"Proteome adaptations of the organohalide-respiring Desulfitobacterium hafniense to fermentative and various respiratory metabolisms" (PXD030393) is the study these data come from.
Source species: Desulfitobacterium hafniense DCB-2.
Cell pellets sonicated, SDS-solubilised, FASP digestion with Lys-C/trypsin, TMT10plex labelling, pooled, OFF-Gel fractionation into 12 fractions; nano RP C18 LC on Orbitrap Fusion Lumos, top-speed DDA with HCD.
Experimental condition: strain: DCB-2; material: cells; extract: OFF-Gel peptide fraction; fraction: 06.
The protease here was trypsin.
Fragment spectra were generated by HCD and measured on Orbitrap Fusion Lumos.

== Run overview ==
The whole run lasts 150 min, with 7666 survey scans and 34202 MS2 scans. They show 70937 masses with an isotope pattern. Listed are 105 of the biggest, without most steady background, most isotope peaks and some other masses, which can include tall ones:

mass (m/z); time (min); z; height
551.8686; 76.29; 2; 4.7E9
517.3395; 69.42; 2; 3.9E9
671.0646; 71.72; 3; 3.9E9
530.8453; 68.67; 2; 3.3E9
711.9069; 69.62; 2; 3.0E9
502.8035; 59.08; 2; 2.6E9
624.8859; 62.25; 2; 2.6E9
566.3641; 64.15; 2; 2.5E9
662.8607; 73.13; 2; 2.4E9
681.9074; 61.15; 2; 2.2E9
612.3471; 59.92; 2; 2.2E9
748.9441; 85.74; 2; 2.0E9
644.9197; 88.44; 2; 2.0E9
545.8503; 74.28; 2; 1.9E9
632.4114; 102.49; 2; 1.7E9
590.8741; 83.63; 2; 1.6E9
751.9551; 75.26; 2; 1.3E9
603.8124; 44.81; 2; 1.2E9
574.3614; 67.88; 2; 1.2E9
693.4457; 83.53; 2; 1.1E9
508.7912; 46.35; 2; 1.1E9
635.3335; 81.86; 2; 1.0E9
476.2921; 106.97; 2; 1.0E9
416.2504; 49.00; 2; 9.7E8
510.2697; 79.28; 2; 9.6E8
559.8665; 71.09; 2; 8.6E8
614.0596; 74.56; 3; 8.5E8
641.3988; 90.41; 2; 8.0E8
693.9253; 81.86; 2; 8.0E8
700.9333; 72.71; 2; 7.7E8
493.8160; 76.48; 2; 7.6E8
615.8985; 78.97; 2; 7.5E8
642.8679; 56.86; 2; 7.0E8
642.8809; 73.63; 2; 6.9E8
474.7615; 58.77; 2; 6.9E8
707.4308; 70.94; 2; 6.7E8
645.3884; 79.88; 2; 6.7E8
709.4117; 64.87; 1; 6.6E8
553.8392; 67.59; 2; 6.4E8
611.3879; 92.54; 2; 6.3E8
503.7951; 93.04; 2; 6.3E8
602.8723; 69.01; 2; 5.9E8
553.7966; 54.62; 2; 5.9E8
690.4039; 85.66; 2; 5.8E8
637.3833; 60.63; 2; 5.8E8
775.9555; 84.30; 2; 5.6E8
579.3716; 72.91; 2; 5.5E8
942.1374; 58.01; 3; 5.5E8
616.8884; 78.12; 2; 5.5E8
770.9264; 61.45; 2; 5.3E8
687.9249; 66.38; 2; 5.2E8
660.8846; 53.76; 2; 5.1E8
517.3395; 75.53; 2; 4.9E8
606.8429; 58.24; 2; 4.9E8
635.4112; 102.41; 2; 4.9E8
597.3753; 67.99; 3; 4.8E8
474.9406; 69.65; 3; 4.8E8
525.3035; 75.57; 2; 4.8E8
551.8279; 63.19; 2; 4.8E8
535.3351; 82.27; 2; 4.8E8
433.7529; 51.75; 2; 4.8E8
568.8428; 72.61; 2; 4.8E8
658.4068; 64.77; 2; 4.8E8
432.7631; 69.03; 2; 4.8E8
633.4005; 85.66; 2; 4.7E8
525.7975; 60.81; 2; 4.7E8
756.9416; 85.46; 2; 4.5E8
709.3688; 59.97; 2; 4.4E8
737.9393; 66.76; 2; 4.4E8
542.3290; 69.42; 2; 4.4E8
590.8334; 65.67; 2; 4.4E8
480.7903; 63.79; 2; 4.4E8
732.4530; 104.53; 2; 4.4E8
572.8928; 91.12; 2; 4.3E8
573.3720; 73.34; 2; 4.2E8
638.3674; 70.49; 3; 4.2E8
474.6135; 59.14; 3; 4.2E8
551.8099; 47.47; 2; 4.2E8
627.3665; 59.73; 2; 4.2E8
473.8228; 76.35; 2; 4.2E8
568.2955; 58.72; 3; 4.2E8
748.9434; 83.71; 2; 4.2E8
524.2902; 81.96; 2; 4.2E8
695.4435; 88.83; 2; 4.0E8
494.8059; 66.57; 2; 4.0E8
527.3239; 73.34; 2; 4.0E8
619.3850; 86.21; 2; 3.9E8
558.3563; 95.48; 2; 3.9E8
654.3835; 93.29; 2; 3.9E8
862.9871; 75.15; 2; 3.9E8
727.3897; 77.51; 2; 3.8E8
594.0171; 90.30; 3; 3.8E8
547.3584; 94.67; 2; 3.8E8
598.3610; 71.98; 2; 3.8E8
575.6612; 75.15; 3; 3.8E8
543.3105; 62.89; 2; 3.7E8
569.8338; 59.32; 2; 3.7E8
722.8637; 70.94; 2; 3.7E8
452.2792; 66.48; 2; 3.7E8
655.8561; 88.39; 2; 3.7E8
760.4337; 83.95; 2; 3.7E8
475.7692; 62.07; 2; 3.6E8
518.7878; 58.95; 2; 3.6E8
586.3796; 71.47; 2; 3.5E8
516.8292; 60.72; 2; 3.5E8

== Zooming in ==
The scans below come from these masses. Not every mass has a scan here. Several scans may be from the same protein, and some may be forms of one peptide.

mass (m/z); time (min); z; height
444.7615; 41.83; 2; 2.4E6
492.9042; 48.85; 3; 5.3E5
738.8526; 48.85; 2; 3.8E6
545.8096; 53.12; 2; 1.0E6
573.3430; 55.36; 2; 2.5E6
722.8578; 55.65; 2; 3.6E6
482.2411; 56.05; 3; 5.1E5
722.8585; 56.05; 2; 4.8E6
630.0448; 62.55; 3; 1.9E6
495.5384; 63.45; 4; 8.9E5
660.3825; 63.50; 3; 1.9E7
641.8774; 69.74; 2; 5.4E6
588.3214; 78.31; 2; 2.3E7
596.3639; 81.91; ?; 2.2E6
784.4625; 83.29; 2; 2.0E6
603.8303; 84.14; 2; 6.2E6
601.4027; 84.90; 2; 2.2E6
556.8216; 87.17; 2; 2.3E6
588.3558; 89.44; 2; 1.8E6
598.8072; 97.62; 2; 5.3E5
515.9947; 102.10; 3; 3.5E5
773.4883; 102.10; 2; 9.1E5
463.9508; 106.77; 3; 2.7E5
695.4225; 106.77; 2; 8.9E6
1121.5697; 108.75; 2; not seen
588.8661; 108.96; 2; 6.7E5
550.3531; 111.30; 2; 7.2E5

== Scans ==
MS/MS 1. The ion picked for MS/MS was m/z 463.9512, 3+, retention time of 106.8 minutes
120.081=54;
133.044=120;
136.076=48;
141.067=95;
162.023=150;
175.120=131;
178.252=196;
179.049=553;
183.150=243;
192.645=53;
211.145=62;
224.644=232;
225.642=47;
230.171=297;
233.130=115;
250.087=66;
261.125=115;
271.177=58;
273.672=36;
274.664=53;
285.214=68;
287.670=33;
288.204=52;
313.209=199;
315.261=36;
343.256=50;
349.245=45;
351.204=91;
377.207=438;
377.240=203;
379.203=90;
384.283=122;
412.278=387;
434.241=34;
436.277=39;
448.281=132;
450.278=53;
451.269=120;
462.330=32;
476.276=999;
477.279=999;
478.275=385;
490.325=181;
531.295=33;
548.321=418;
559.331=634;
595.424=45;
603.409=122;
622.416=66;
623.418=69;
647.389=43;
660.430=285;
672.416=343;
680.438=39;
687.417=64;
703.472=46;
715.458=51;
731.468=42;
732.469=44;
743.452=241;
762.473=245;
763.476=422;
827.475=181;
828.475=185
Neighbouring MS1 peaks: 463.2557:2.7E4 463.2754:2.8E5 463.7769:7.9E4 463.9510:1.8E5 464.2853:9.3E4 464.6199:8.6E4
Peak labels: y1 = 175.120; y2 = 288.204; y3 = 451.269; y4 = 548.321; y4(2+) = 274.664; y5 = 647.389; b1 = 343.256; b3 = 559.331; b4 = 672.416; b5 = 743.452; y2-17 = 271.177; y3-17 = 434.241; y4-17 = 531.295; y6-17(2+) = 351.204; a1 = 315.261; a5 = 715.458; immonium Y = 136.076; cleaved tag = 230.171
Matches:
  [TMT6plex]-LTDLAVPYLR	99%

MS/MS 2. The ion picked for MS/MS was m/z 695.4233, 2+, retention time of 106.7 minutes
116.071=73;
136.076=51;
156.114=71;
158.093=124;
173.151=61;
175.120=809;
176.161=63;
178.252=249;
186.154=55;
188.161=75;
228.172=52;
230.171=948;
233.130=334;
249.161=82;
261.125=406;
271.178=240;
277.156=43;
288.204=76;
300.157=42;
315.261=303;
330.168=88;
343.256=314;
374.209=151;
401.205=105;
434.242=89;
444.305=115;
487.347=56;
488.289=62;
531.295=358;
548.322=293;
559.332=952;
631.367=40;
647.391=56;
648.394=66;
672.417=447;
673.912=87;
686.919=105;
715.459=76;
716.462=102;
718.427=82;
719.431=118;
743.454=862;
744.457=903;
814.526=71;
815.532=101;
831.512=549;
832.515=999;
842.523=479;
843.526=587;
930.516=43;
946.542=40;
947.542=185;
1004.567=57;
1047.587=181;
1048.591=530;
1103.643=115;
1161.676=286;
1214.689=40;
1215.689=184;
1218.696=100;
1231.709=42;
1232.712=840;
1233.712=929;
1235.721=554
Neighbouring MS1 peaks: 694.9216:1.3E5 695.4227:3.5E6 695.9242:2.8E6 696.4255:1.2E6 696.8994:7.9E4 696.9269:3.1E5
The same neutral mass as scan 1, in a different charge state and at about the same time. Recurring here: that scan's b1, b3, b4, b5, y1, y2, y4 and y5.
Peak labels: y1 = 175.120; y2 = 288.204; y4 = 548.322; y5 = 647.391; y6 = 718.427; y7 = 831.512; y8 = 946.542; y9 = 1047.587; b1 = 343.256; b2 = 444.305; b3 = 559.332; b4 = 672.417; b5 = 743.454; b6 = 842.523; y1-17 = 158.093; y2-17 = 271.178; y3-17 = 434.242; y4-17 = 531.295; a1 = 315.261; a5 = 715.459; a6 = 814.526; internal DLA = 300.157; internal TDL = 330.168; internal PYL = 374.209; internal TDLA = 401.205; immonium Y = 136.076; cleaved tag = 230.171
Matches:
  [TMT6plex]-LTDLAVPYLR	99%

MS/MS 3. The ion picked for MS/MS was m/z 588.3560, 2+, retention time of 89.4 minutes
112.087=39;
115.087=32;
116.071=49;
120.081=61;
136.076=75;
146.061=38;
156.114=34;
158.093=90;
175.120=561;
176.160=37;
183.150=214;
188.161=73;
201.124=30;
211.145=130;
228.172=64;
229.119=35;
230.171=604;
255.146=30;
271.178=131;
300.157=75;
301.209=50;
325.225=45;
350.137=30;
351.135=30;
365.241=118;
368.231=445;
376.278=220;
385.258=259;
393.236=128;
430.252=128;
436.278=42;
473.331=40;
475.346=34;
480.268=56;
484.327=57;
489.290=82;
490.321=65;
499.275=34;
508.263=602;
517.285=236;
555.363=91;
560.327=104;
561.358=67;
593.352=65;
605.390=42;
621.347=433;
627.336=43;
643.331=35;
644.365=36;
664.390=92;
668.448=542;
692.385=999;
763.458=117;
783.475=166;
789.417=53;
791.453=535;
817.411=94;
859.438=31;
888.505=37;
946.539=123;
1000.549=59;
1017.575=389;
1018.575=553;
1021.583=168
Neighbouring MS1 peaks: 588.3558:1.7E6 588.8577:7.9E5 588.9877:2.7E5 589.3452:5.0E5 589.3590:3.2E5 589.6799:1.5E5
Peak labels: y1 = 175.120; y3 = 385.258; y4 = 484.327; y5 = 555.363; y6 = 668.448; y7 = 783.475; b1 = 393.236; b2 = 508.263; b3 = 621.347; b4 = 692.385; b5 = 791.453; b6 = 888.505; y1-17 = 158.093; y2-17 = 271.178; y3-17 = 368.231; a1 = 365.241; a2 = 480.268; a3 = 593.352; a4 = 664.390; a5 = 763.458; internal PL-28 = 183.150; internal DL-28 = 201.124; internal PL = 211.145; internal DL = 229.119; internal DLA = 300.157; immonium R-17 = 112.087; immonium Y = 136.076; cleaved tag = 230.171
Matches:
  [TMT6plex]-YDLAVPLR	99%

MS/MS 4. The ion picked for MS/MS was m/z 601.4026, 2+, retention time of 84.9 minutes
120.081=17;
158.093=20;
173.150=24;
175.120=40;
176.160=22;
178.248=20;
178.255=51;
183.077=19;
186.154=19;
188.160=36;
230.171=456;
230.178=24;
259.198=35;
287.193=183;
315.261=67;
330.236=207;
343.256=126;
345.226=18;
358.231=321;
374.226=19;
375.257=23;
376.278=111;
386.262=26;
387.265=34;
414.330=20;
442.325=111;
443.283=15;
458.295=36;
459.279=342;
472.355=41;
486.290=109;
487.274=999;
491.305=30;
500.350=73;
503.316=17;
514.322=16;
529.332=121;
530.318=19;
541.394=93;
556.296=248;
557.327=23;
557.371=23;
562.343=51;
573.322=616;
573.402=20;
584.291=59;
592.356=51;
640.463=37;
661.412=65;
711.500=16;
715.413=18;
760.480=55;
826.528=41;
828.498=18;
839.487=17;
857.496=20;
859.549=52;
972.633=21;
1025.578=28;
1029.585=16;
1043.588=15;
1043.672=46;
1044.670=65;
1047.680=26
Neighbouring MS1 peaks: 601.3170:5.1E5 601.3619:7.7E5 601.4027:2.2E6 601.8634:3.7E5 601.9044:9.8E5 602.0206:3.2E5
Peak labels: y1 = 376.278; y2 = 491.305; y3 = 562.343; y4 = 661.412; y5 = 760.480; y6 = 859.549; b1 = 343.256; b2 = 442.325; b3 = 541.394; b4 = 640.463; b5 = 711.500; b6 = 826.528; a1 = 315.261; a2 = 414.330; cleaved tag = 230.171
Matches:
  [TMT6plex]-LVVVADK[TMT6plex]	99%

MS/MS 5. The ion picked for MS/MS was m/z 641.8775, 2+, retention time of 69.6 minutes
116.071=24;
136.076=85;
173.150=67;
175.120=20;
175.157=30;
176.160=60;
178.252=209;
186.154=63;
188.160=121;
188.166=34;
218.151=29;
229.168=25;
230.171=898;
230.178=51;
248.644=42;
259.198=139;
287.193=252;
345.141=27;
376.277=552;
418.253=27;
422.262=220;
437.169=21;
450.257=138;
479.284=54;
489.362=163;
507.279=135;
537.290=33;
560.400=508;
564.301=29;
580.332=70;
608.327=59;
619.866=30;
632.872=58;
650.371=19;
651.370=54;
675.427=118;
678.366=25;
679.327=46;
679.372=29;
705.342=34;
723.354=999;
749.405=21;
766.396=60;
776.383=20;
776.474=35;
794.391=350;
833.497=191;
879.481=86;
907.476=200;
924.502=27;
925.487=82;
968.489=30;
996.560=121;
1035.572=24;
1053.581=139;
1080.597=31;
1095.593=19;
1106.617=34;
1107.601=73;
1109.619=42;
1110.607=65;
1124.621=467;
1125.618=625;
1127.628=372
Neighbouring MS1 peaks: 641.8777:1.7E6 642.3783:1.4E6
Peak labels: y1 = 376.277; y2 = 489.362; y3 = 560.400; y4 = 675.427; y5 = 776.474; y6 = 833.497; y7 = 996.560; b1 = 287.193; b2 = 450.257; b3 = 507.279; b4 = 608.327; b5 = 723.354; b6 = 794.391; b7 = 907.476; b5-18 = 705.342; b6-18 = 776.383; a1 = 259.198; a2 = 422.262; a3 = 479.284; a4 = 580.332; a6 = 766.396; a7 = 879.481; prec-18(2+) = 632.872; internal GTDA = 345.141; internal YGTD = 437.169; immonium Y = 136.076; cleaved tag = 230.171
Matches:
  [TMT6plex]-GYGTDALK[TMT6plex]	99%

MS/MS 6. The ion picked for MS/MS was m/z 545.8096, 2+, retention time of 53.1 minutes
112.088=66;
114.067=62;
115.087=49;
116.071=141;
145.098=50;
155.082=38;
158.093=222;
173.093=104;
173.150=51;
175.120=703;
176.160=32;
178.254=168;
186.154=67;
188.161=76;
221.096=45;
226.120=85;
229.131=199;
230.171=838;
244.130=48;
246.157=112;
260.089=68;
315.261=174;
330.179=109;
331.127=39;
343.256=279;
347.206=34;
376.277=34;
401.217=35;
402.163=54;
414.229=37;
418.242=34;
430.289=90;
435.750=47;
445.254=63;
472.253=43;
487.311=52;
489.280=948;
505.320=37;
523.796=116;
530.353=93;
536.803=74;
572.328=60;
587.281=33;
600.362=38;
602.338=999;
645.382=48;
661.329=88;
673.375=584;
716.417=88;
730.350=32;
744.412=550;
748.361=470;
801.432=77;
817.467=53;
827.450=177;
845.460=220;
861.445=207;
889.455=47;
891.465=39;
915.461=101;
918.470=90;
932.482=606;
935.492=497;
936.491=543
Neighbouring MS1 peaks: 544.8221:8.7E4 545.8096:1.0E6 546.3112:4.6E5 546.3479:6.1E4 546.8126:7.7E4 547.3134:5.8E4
Peak labels: y1 = 175.120; y2 = 246.157; y3 = 347.206; y4 = 418.242; y5 = 489.280; y7 = 661.329; y8 = 748.361; b1 = 343.256; b2 = 430.289; b3 = 487.311; b4 = 602.338; b5 = 673.375; b6 = 744.412; b7 = 845.460; y1-17 = 158.093; y2-17 = 229.131; y3-17 = 330.179; y4-17 = 401.217; y5-17 = 472.253; y6-17 = 587.281; y8-18 = 730.350; b7-18 = 827.450; a1 = 315.261; a5 = 645.382; a6 = 716.417; a7 = 817.467; prec-18(2+) = 536.803; internal AT-28 = 145.098; internal AT-18 = 155.082; internal AT = 173.093; internal AAT-18 = 226.120; internal AAT = 244.130; internal SGD = 260.089; internal SGDA = 331.127; immonium R-17 = 112.088; cleaved tag = 230.171
Matches:
  [TMT6plex]-LSGDAATAR	99%

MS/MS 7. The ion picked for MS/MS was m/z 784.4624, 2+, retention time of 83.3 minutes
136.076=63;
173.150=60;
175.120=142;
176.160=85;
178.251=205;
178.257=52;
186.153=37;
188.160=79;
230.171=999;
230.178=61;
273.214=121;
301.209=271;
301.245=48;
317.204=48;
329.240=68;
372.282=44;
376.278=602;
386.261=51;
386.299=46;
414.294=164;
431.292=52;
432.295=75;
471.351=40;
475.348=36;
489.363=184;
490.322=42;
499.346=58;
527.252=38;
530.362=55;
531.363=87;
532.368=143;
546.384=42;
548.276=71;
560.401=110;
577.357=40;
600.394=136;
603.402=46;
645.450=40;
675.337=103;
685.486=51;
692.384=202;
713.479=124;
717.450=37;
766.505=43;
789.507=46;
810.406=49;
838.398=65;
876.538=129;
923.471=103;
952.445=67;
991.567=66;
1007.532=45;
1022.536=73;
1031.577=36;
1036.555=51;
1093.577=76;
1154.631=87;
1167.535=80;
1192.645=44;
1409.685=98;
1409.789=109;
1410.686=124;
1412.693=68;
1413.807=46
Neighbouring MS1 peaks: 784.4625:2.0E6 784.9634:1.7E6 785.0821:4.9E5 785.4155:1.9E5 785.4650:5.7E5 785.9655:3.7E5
Peak labels: y1 = 376.278; y2 = 475.348; y3 = 532.368; y4 = 645.450; y6 = 789.507; y7 = 876.538; y8 = 991.567; y9 = 1154.631; b1 = 301.209; b2 = 414.294; b3 = 577.357; b4 = 692.384; b7 = 923.471; b8 = 1036.555; b9 = 1093.577; b10 = 1192.645; a1 = 273.214; a2 = 386.299; immonium Y = 136.076; cleaved tag = 230.171
Matches:
  [TMT6plex]-AIYDSGSLGVK[TMT6plex]	99%

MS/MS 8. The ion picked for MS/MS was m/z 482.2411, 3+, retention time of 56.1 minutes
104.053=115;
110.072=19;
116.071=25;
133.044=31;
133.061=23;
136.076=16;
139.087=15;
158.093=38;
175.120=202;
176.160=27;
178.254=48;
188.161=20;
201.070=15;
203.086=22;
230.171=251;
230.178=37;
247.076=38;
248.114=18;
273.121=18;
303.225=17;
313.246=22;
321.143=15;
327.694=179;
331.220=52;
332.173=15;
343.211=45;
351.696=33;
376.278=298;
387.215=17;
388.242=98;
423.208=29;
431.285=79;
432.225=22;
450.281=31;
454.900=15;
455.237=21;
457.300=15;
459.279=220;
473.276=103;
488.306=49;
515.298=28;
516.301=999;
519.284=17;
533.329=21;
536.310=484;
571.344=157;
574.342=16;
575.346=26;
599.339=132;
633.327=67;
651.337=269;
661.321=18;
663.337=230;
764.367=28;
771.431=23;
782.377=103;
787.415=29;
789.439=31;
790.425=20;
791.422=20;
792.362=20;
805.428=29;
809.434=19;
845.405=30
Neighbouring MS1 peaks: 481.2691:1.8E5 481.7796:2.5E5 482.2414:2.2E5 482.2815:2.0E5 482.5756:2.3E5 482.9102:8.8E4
Peak labels: y1 = 376.278; y2 = 536.310; y3 = 651.337; y4 = 782.377; b1 = 331.220; b2 = 388.242; b3 = 459.279; b4 = 516.301; b5 = 663.337; y2-17 = 519.284; y3-18 = 633.327; y4-18 = 764.367; b5-64 = 599.339; b7-64 = 845.405; a1 = 303.225; a3 = 431.285; a4 = 488.306; internal MD = 247.076; immonium M = 104.053; immonium C(cam) = 133.044; cleaved tag = 230.171
Matches:
  [TMT6plex]-TGAGM[Oxidation]MDC[Carbamidomethyl]K[TMT6plex]	99%

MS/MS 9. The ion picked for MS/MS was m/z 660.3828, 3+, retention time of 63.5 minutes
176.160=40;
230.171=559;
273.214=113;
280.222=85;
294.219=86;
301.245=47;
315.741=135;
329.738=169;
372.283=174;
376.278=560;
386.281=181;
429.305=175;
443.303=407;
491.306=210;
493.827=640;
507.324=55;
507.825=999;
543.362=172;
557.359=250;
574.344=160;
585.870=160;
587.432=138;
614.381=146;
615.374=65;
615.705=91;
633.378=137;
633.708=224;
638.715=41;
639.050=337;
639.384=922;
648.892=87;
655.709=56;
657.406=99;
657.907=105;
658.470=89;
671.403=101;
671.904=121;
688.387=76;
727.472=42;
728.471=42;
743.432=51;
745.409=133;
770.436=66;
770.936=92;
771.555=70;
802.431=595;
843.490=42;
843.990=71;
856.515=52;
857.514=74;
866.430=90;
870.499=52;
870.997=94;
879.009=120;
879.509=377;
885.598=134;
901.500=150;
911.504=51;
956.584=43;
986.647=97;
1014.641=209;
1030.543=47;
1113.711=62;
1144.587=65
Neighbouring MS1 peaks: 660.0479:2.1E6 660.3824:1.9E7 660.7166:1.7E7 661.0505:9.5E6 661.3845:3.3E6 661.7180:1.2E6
Peak labels: y1 = 376.278; y2 = 491.306; y6 = 866.430; b1 = 587.432; b1(2+) = 294.219; b2 = 658.470; b2(2+) = 329.738; b3 = 771.555; b3(2+) = 386.281; b4 = 885.598; b4(2+) = 443.303; b5 = 1014.641; b5(2+) = 507.825; b6 = 1113.711; b6(2+) = 557.359; b7(2+) = 585.870; b8(2+) = 614.381; b9(2+) = 671.403; b11(2+) = 802.431; y3-64 = 574.344; y4-64 = 688.387; y5-64 = 745.409; y7-64 = 901.500; y8-64 = 1030.543; y9-64 = 1144.587; a5 = 986.647; prec-64(3+) = 639.050; cleaved tag = 230.171; b9(2+) M+1 = 671.904
Matches:
  [TMT6plex]-K[TMT6plex]ALNEVGGNM[Oxidation]DK[TMT6plex]	99%

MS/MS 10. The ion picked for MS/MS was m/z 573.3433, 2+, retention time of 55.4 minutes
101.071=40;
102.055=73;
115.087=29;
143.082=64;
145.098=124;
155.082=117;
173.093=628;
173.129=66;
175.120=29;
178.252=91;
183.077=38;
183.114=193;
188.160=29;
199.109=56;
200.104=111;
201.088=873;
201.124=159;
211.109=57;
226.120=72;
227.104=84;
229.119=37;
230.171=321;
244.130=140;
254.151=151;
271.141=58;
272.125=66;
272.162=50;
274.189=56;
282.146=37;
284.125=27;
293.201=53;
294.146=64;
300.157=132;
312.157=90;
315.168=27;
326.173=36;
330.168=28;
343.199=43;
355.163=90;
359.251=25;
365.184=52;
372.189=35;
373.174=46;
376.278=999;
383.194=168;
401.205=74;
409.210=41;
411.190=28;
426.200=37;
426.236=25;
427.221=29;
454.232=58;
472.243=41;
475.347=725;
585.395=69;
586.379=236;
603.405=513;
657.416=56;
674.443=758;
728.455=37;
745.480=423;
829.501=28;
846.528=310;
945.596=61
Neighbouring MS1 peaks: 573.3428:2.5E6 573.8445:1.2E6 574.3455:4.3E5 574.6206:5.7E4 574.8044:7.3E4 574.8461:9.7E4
Peak labels: y1 = 376.278; y2 = 475.347; y3 = 603.405; y4 = 674.443; y5 = 745.480; y6 = 846.528; y7 = 945.596; b2 = 201.088; b3 = 300.157; b4 = 401.205; b5 = 472.243; y1-17 = 359.251; y3-18 = 585.395; y3-17 = 586.379; y4-17 = 657.416; y5-17 = 728.455; y6-17 = 829.501; b2-18 = 183.077; b3-18 = 282.146; b4-18 = 383.194; b5-18 = 454.232; a2 = 173.093; a3 = 272.162; internal AA-28 = 115.087; internal AA = 143.082; internal VT-28 = 173.129; internal VT-18 = 183.114; internal AQ = 200.104; internal VT = 201.124; internal EV-18 = 211.109; internal TAA-18 = 226.120; internal EV = 229.119; internal TAA = 244.130; internal AAQ = 271.141; internal EVT-18 = 312.157; internal EVT = 330.168; internal VTAA = 343.199; internal TAAQ = 372.189; immonium Q = 101.071; immonium E = 102.055; cleaved tag = 230.171
Matches:
  AEVTAAQVK[TMT6plex]	99%

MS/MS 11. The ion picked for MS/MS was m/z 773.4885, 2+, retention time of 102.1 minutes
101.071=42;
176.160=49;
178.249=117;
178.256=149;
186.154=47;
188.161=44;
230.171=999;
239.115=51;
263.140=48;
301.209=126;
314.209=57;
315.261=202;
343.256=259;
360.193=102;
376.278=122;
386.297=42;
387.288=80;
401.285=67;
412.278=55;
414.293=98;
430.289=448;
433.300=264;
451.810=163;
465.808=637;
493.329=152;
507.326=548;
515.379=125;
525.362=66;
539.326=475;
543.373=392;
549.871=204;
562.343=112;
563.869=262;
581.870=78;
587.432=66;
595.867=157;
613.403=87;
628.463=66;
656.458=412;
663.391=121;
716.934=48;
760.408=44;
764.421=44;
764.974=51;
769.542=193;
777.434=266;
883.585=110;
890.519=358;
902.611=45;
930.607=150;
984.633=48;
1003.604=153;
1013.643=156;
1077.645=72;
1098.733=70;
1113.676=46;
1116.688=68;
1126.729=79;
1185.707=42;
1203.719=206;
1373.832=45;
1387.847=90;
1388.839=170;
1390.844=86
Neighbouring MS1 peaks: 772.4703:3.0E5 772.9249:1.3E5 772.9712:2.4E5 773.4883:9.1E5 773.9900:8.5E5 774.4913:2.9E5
Peak labels: y1 = 376.278; y2 = 433.300; y3 = 562.343; y4 = 663.391; y5 = 777.434; y6 = 890.519; y7 = 1003.604; y8 = 1116.688; y9 = 1203.719; b1 = 343.256; b2 = 430.289; b3 = 543.373; b4 = 656.458; b5 = 769.542; b6 = 883.585; b7 = 984.633; b8 = 1113.676; y5-17 = 760.408; y9-18 = 1185.707; b2-18 = 412.278; b3-18 = 525.362; a1 = 315.261; a3 = 515.379; a4 = 628.463; prec-17(2+) = 764.974; internal SLI = 314.209; cleaved tag = 230.171
Matches:
  [TMT6plex]-ISLILNTEGK[TMT6plex]	99%

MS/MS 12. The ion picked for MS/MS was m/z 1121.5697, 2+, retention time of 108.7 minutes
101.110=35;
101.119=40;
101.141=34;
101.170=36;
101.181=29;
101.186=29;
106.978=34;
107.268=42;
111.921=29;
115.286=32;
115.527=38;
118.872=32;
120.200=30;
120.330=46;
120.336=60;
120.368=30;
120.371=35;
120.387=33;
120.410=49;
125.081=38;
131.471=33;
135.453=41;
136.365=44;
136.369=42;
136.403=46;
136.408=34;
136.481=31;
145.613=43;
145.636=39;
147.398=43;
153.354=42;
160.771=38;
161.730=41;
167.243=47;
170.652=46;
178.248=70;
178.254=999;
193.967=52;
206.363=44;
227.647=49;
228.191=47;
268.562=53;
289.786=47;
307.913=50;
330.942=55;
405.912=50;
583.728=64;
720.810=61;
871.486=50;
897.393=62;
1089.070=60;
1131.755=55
Peak labels: no assignments
Matches: no reliable match

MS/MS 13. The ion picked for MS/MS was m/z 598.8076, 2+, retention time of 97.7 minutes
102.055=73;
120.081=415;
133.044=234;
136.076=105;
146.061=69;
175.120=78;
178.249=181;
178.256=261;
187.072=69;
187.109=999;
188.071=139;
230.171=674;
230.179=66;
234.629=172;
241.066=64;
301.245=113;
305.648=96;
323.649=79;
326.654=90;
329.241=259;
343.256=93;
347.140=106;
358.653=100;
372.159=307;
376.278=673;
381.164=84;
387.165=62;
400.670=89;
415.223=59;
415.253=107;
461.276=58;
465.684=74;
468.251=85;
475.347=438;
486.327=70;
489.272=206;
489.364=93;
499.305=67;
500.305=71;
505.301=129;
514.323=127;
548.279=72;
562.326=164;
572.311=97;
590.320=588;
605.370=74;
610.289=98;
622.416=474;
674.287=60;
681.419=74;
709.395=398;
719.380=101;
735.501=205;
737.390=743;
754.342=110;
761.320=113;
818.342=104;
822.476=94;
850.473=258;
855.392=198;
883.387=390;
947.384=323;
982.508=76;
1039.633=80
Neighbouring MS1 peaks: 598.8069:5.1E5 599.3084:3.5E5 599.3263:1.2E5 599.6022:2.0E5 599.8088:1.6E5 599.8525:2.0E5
Peak labels: y2 = 187.109; y3 = 347.140; b1 = 329.241; b2 = 489.272; b3 = 590.320; b4 = 737.390; b5 = 850.473; b3-18 = 572.311; b4-18 = 719.380; a1 = 301.245; a2 = 461.276; a3 = 562.326; a4 = 709.395; a5 = 822.476; immonium F = 120.081; immonium C(cam) = 133.044; cleaved tag = 230.171
Matches:
  [TMT6plex]-VC[Carbamidomethyl]TFIC[Carbamidomethyl]PA	99%

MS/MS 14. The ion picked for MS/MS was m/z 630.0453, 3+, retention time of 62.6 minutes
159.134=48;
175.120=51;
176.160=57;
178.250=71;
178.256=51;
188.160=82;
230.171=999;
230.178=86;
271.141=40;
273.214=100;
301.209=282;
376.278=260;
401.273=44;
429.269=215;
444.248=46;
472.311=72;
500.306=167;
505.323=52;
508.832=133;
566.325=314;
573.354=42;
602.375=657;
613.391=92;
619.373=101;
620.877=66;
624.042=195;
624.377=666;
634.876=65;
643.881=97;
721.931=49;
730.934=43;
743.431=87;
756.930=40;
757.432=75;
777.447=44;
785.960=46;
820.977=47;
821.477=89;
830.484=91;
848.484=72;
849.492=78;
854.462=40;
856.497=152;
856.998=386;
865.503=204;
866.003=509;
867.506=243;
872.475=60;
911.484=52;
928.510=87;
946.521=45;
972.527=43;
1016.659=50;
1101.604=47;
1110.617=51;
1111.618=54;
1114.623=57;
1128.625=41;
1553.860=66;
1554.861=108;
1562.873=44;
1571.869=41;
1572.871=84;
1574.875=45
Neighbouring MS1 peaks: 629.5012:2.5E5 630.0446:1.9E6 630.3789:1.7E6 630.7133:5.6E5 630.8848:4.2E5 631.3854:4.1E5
Peak labels: no assignments
Matches: no peptide assigned

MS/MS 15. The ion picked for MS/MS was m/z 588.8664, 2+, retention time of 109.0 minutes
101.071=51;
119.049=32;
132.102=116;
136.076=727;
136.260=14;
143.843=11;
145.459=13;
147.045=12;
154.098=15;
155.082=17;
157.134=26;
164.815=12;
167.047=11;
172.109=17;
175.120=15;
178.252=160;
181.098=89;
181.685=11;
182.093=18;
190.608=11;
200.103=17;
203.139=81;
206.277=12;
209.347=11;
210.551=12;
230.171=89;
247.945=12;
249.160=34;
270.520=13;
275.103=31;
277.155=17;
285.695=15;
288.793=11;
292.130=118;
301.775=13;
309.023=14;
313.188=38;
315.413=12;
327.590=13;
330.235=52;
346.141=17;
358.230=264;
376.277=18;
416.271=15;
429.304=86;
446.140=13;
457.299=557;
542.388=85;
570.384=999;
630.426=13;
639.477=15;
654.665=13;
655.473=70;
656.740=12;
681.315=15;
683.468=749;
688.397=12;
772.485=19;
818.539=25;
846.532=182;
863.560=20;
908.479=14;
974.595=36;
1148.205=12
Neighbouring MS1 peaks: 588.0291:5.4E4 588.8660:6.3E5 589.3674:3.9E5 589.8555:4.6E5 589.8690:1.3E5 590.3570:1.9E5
Peak labels: y1 = 132.102; y2 = 203.139; b1 = 358.230; b2 = 457.299; b3 = 570.384; b4 = 683.468; b5 = 846.532; b6 = 974.595; y3-18 = 313.188; a1 = 330.235; a2 = 429.304; a3 = 542.388; a4 = 655.473; a5 = 818.539; internal QA-28 = 172.109; internal QA = 200.103; internal IY-28 = 249.160; internal IY = 277.155; internal YQ = 292.130; immonium Q = 101.071; immonium Y = 136.076; cleaved tag = 230.171
Matches:
  [TMT6plex]-QVLIYQAL	99%

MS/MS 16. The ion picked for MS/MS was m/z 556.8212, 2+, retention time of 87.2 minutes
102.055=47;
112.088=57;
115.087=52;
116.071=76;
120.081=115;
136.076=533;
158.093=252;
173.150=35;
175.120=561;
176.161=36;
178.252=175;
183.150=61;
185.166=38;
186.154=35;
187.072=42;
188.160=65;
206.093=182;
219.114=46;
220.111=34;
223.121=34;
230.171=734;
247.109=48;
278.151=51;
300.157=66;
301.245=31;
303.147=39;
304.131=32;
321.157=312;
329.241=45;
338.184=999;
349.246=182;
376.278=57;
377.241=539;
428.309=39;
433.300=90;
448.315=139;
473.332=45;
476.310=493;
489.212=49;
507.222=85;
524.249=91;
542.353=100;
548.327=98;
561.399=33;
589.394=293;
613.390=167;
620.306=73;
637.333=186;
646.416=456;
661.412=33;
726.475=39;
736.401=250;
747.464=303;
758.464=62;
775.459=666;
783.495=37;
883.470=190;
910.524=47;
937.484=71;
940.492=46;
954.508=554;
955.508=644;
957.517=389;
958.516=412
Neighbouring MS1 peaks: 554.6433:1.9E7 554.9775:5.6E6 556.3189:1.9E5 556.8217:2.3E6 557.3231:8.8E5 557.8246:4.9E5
Peak labels: y1 = 175.120; y2 = 338.184; y4 = 524.249; y5 = 637.333; y6 = 736.401; b1 = 377.241; b2 = 476.310; b3 = 589.394; b4 = 646.416; b5 = 775.459; y1-17 = 158.093; y2-17 = 321.157; y4-17 = 507.222; y5-17 = 620.306; a1 = 349.246; a2 = 448.315; a3 = 561.399; a5 = 747.464; internal GE = 187.072; internal LGE = 300.157; immonium E = 102.055; immonium R-17 = 112.088; immonium F = 120.081; immonium Y = 136.076; cleaved tag = 230.171
Matches:
  [TMT6plex]-FVLGEYR	99%

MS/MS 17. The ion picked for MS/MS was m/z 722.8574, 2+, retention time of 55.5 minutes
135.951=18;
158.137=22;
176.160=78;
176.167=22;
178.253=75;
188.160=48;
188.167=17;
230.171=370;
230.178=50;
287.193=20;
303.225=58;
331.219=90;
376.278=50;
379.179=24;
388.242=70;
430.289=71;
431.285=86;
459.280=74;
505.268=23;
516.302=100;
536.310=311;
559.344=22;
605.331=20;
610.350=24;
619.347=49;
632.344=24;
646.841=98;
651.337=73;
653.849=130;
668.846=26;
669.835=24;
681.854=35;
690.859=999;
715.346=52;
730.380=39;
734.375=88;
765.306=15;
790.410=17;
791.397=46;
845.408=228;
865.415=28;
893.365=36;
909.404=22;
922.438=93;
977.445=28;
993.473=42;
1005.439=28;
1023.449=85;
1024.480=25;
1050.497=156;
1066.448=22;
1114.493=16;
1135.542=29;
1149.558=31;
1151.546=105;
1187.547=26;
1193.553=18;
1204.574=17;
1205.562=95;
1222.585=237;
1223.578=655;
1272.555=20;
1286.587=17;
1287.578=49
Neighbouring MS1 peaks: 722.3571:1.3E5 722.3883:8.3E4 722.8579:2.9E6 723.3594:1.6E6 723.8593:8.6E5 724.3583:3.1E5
Same neutral mass as scan 8, at another charge. A modification may sit on another residue here, which would move the fragments between the two sites. Recurring here: scan 8's b1, b2, b3, b4, y1, y2 and y3.
Peak labels: y1 = 376.278; y2 = 536.310; y3 = 651.337; y8 = 1114.493; b1 = 331.219; b2 = 388.242; b3 = 459.280; b4 = 516.302; b7 = 909.404; y4-64 = 734.375; y5-64 = 865.415; y6-64 = 922.438; y7-64 = 993.473; y8-64 = 1050.497; b6-64 = 730.380; b7-64 = 845.408; b8-64 = 1005.439; a1 = 303.225; a3 = 431.285; prec-64(2+) = 690.859; cleaved tag = 230.171
Matches:
  [TMT6plex]-TGAGMM[Oxidation]DC[Carbamidomethyl]K[TMT6plex]	50%
  [TMT6plex]-TGAGM[Oxidation]MDC[Carbamidomethyl]K[TMT6plex]	45%

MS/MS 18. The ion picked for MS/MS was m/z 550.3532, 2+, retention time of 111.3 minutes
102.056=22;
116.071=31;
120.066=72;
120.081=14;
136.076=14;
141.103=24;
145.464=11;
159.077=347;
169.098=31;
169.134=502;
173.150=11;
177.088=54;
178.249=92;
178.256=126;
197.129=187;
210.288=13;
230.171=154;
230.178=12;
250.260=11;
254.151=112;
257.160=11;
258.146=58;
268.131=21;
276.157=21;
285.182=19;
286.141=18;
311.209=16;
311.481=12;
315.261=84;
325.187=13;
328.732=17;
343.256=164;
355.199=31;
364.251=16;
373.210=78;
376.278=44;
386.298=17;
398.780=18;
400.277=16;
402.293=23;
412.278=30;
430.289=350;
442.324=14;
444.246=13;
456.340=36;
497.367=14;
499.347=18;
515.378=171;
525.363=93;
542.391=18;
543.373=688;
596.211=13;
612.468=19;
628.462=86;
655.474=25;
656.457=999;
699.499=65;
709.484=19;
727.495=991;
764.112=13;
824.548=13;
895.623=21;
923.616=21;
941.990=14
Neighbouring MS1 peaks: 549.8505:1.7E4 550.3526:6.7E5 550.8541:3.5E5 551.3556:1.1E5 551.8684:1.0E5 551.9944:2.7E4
Peak labels: y1 = 120.066; y2 = 177.088; y3 = 276.157; y4 = 373.210; y5 = 444.246; b1 = 343.256; b2 = 430.289; b3 = 543.373; b4 = 656.457; b5 = 727.495; b6 = 824.548; b7 = 923.616; y1-18 = 102.056; y2-18 = 159.077; y3-18 = 258.146; y4-18 = 355.199; b2-18 = 412.278; b3-18 = 525.363; b5-18 = 709.484; a1 = 315.261; a2 = 402.293; a3 = 515.378; a4 = 628.462; a5 = 699.499; a7 = 895.623; internal AP-28 = 141.103; internal AP = 169.098; internal PV-28 = 169.134; internal PV = 197.129; internal PVG = 254.151; internal APVG = 325.187; cleaved tag = 230.171
Matches:
  [TMT6plex]-ISILAPVGT	99%

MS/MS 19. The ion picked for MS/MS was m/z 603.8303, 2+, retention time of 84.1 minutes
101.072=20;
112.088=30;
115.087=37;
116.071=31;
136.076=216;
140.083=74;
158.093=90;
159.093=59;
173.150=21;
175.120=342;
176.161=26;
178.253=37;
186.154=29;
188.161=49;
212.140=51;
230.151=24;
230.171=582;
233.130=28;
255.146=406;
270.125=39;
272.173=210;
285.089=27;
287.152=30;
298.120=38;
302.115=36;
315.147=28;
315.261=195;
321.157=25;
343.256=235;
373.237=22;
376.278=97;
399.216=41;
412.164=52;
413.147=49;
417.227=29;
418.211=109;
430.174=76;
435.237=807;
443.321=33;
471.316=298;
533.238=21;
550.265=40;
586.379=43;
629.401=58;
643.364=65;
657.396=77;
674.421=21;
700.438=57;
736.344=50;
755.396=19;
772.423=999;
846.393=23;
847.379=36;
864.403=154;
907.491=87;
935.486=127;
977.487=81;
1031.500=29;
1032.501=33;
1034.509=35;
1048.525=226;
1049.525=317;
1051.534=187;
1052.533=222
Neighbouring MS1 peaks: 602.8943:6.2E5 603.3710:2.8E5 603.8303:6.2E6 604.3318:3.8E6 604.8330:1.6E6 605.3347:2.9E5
Peak labels: y1 = 175.120; y2 = 272.173; y3 = 435.237; y4 = 550.265; y5 = 736.344; y6 = 864.403; b1 = 343.256; b2 = 471.316; b3 = 657.396; b4 = 772.423; b5 = 935.486; y1-17 = 158.093; y2-17 = 255.146; y3-18 = 417.227; y3-17 = 418.211; y4-17 = 533.238; y6-18 = 846.393; y6-17 = 847.379; b4-17 = 755.396; a1 = 315.261; a2 = 443.321; a3 = 629.401; a5 = 907.491; internal QW-28 = 287.152; internal WD = 302.115; internal QW = 315.147; internal QWD = 430.174; immonium Q = 101.072; immonium R-17 = 112.088; immonium Y = 136.076; immonium W = 159.093; cleaved tag = 230.171
Matches:
  [TMT6plex]-IQWDYPR	99%

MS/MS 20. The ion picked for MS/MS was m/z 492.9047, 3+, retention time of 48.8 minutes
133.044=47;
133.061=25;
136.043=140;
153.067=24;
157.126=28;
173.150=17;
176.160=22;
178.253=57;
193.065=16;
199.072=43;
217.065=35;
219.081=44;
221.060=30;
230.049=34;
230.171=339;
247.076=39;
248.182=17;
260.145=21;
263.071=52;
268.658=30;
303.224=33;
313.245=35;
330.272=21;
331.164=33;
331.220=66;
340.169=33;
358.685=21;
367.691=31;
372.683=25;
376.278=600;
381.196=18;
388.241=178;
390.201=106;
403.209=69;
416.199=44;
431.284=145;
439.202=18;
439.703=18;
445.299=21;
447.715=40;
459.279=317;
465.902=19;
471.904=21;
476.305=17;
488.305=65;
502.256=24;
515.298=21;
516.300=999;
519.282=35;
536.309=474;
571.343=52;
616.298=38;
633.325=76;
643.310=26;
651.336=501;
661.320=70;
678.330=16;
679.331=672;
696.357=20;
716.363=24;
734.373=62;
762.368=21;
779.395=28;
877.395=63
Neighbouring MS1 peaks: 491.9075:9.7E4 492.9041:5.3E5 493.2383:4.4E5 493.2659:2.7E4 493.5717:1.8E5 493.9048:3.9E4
Compared with scan 8, the neutral mass is about 31.99 Da heavier. Recurring here: scan 8's b1, b2, b3, b4, y1, y2 and y3.
Peak labels: y1 = 376.278; y2 = 536.309; y2(2+) = 268.658; y3 = 651.336; b1 = 331.220; b2 = 388.241; b3 = 459.279; b4 = 516.300; b5 = 679.331; y2-17 = 519.282; y2-17(2+) = 260.145; y3-18 = 633.325; y4-64 = 734.373; b5-18 = 661.320; b6-64 = 762.368; b7-64 = 877.395; a1 = 303.224; a3 = 431.284; a4 = 488.305; internal GM[Dioxidation]-28 = 193.065; internal GM[Dioxidation] = 221.060; internal M[Oxidation]D = 263.071; immonium C(cam) = 133.044; cleaved tag = 230.171
Matches:
  [TMT6plex]-TGAGM[Dioxidation]M[Oxidation]DC[Carbamidomethyl]K[TMT6plex]	90%

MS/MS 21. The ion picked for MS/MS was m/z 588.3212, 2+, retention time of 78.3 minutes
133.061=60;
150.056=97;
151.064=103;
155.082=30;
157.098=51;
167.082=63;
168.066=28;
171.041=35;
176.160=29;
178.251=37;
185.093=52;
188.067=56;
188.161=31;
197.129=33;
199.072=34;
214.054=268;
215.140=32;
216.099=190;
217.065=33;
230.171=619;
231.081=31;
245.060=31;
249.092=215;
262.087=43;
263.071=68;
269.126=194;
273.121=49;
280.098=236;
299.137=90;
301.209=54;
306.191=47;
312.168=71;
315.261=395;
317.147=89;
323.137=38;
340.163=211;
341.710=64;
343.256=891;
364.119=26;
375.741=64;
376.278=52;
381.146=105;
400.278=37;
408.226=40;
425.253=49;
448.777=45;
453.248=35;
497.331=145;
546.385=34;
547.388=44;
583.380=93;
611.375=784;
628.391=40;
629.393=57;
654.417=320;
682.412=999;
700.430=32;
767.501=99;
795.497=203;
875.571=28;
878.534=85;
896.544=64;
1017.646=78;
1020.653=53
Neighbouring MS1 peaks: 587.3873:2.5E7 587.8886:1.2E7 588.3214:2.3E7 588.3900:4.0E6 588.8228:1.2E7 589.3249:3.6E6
Peak labels: y1 = 133.061; y2 = 280.098; y3 = 381.146; b1 = 343.256; b3 = 497.331; b4 = 611.375; b5 = 682.412; b6 = 795.497; b7 = 896.544; y2-64 = 216.099; y2-18 = 262.087; y2-17 = 263.071; y3-64 = 317.147; y3-17 = 364.119; b7-18 = 878.534; a1 = 315.261; a4 = 583.380; a5 = 654.417; a6 = 767.501; internal PG = 155.082; internal IT-18 = 197.129; internal IT = 215.140; internal TM[Oxidation]-18 = 231.081; internal TM[Oxidation] = 249.092; internal PGN = 269.126; internal PGNA = 340.163; internal PGNAI = 453.248; cleaved tag = 230.171
Matches:
  [TMT6plex]-IPGNAITM[Oxidation]N	99%

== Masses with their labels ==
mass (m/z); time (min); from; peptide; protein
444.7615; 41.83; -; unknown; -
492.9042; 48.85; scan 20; [TMT6plex]-TGAGM[Dioxidation]M[Oxidation]DC[Carbamidomethyl]K[TMT6plex]; tsf
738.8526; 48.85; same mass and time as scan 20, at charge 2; [TMT6plex]-TGAGM[Dioxidation]M[Oxidation]DC[Carbamidomethyl]K[TMT6plex]; tsf
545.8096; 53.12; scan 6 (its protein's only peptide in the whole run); [TMT6plex]-LSGDAATAR; Pyruvate phosphate dikinase PEP/pyruvate-binding (B8FPE4) (rests on one peptide)
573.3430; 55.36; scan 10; AEVTAAQVK[TMT6plex]; tsf
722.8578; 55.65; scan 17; [TMT6plex]-TGAGMM[Oxidation]DC[Carbamidomethyl]K[TMT6plex] (site uncertain); tsf
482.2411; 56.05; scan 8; [TMT6plex]-TGAGM[Oxidation]MDC[Carbamidomethyl]K[TMT6plex]; tsf
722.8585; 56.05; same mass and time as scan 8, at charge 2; [TMT6plex]-TGAGM[Oxidation]MDC[Carbamidomethyl]K[TMT6plex]; tsf
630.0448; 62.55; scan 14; unknown; -
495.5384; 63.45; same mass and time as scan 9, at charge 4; [TMT6plex]-K[TMT6plex]ALNEVGGNM[Oxidation]DK[TMT6plex]; tsf
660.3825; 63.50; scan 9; [TMT6plex]-K[TMT6plex]ALNEVGGNM[Oxidation]DK[TMT6plex]; tsf
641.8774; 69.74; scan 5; [TMT6plex]-GYGTDALK[TMT6plex]; GCN5-related N-acetyltransferase (B8FXB2)
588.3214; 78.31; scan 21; [TMT6plex]-IPGNAITM[Oxidation]N; GreA/GreB family elongation factor (B8G0E1)
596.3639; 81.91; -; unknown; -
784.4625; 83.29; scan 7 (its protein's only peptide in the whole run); [TMT6plex]-AIYDSGSLGVK[TMT6plex]; histidine kinase (B8FYN9) (rests on one peptide)
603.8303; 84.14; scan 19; [TMT6plex]-IQWDYPR; Ferredoxin-like protein (B8FX78)
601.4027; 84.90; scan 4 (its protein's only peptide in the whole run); [TMT6plex]-LVVVADK[TMT6plex]; Transposase IS4 family protein (B8G0N5) (rests on one peptide)
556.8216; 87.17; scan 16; [TMT6plex]-FVLGEYR; GCN5-related N-acetyltransferase (B8FXB2)
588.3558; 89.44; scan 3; [TMT6plex]-YDLAVPLR; threonine ammonia-lyase (B8FZR5)
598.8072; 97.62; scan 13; [TMT6plex]-VC[Carbamidomethyl]TFIC[Carbamidomethyl]PA; Ferredoxin-like protein (B8FX78)
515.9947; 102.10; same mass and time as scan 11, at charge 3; [TMT6plex]-ISLILNTEGK[TMT6plex]; gltX
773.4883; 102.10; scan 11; [TMT6plex]-ISLILNTEGK[TMT6plex]; gltX
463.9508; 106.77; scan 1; [TMT6plex]-LTDLAVPYLR; gltX
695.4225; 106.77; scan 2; [TMT6plex]-LTDLAVPYLR; gltX
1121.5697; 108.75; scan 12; unknown; -
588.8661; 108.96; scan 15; [TMT6plex]-QVLIYQAL; gltX
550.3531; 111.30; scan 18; [TMT6plex]-ISILAPVGT; GreA/GreB family elongation factor (B8G0E1)

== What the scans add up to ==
- Scans 1, 2, 11 and 15: 3 peptides of Glutamate--tRNA ligase (gltX, Q250Q8). These scans cover residues 222-229, 239-248 and 332-341 of its 488 residues.
- Scans 5 and 16: 2 peptides of GCN5-related N-acetyltransferase (Dhaf_2807, B8FXB2). These scans cover residues 102-109 and 155-161 of its 185 residues.
- Scans 8, 9, 10, 17 and 20: 3 peptides of Elongation factor Ts (tsf, B8FRG4). These scans cover residues 2-10 and 16-36 of its 217 residues.
- Scans 13 and 19: 2 peptides of Ferredoxin-like protein (Dhaf_2773, B8FX78). These scans cover residues 35-42 and 76-82 of its 92 residues.
- Scans 18 and 21: 2 peptides of GreA/GreB family elongation factor (Dhaf_4883, B8G0E1). These scans cover residues 52-60 and 91-99 of its 138 residues.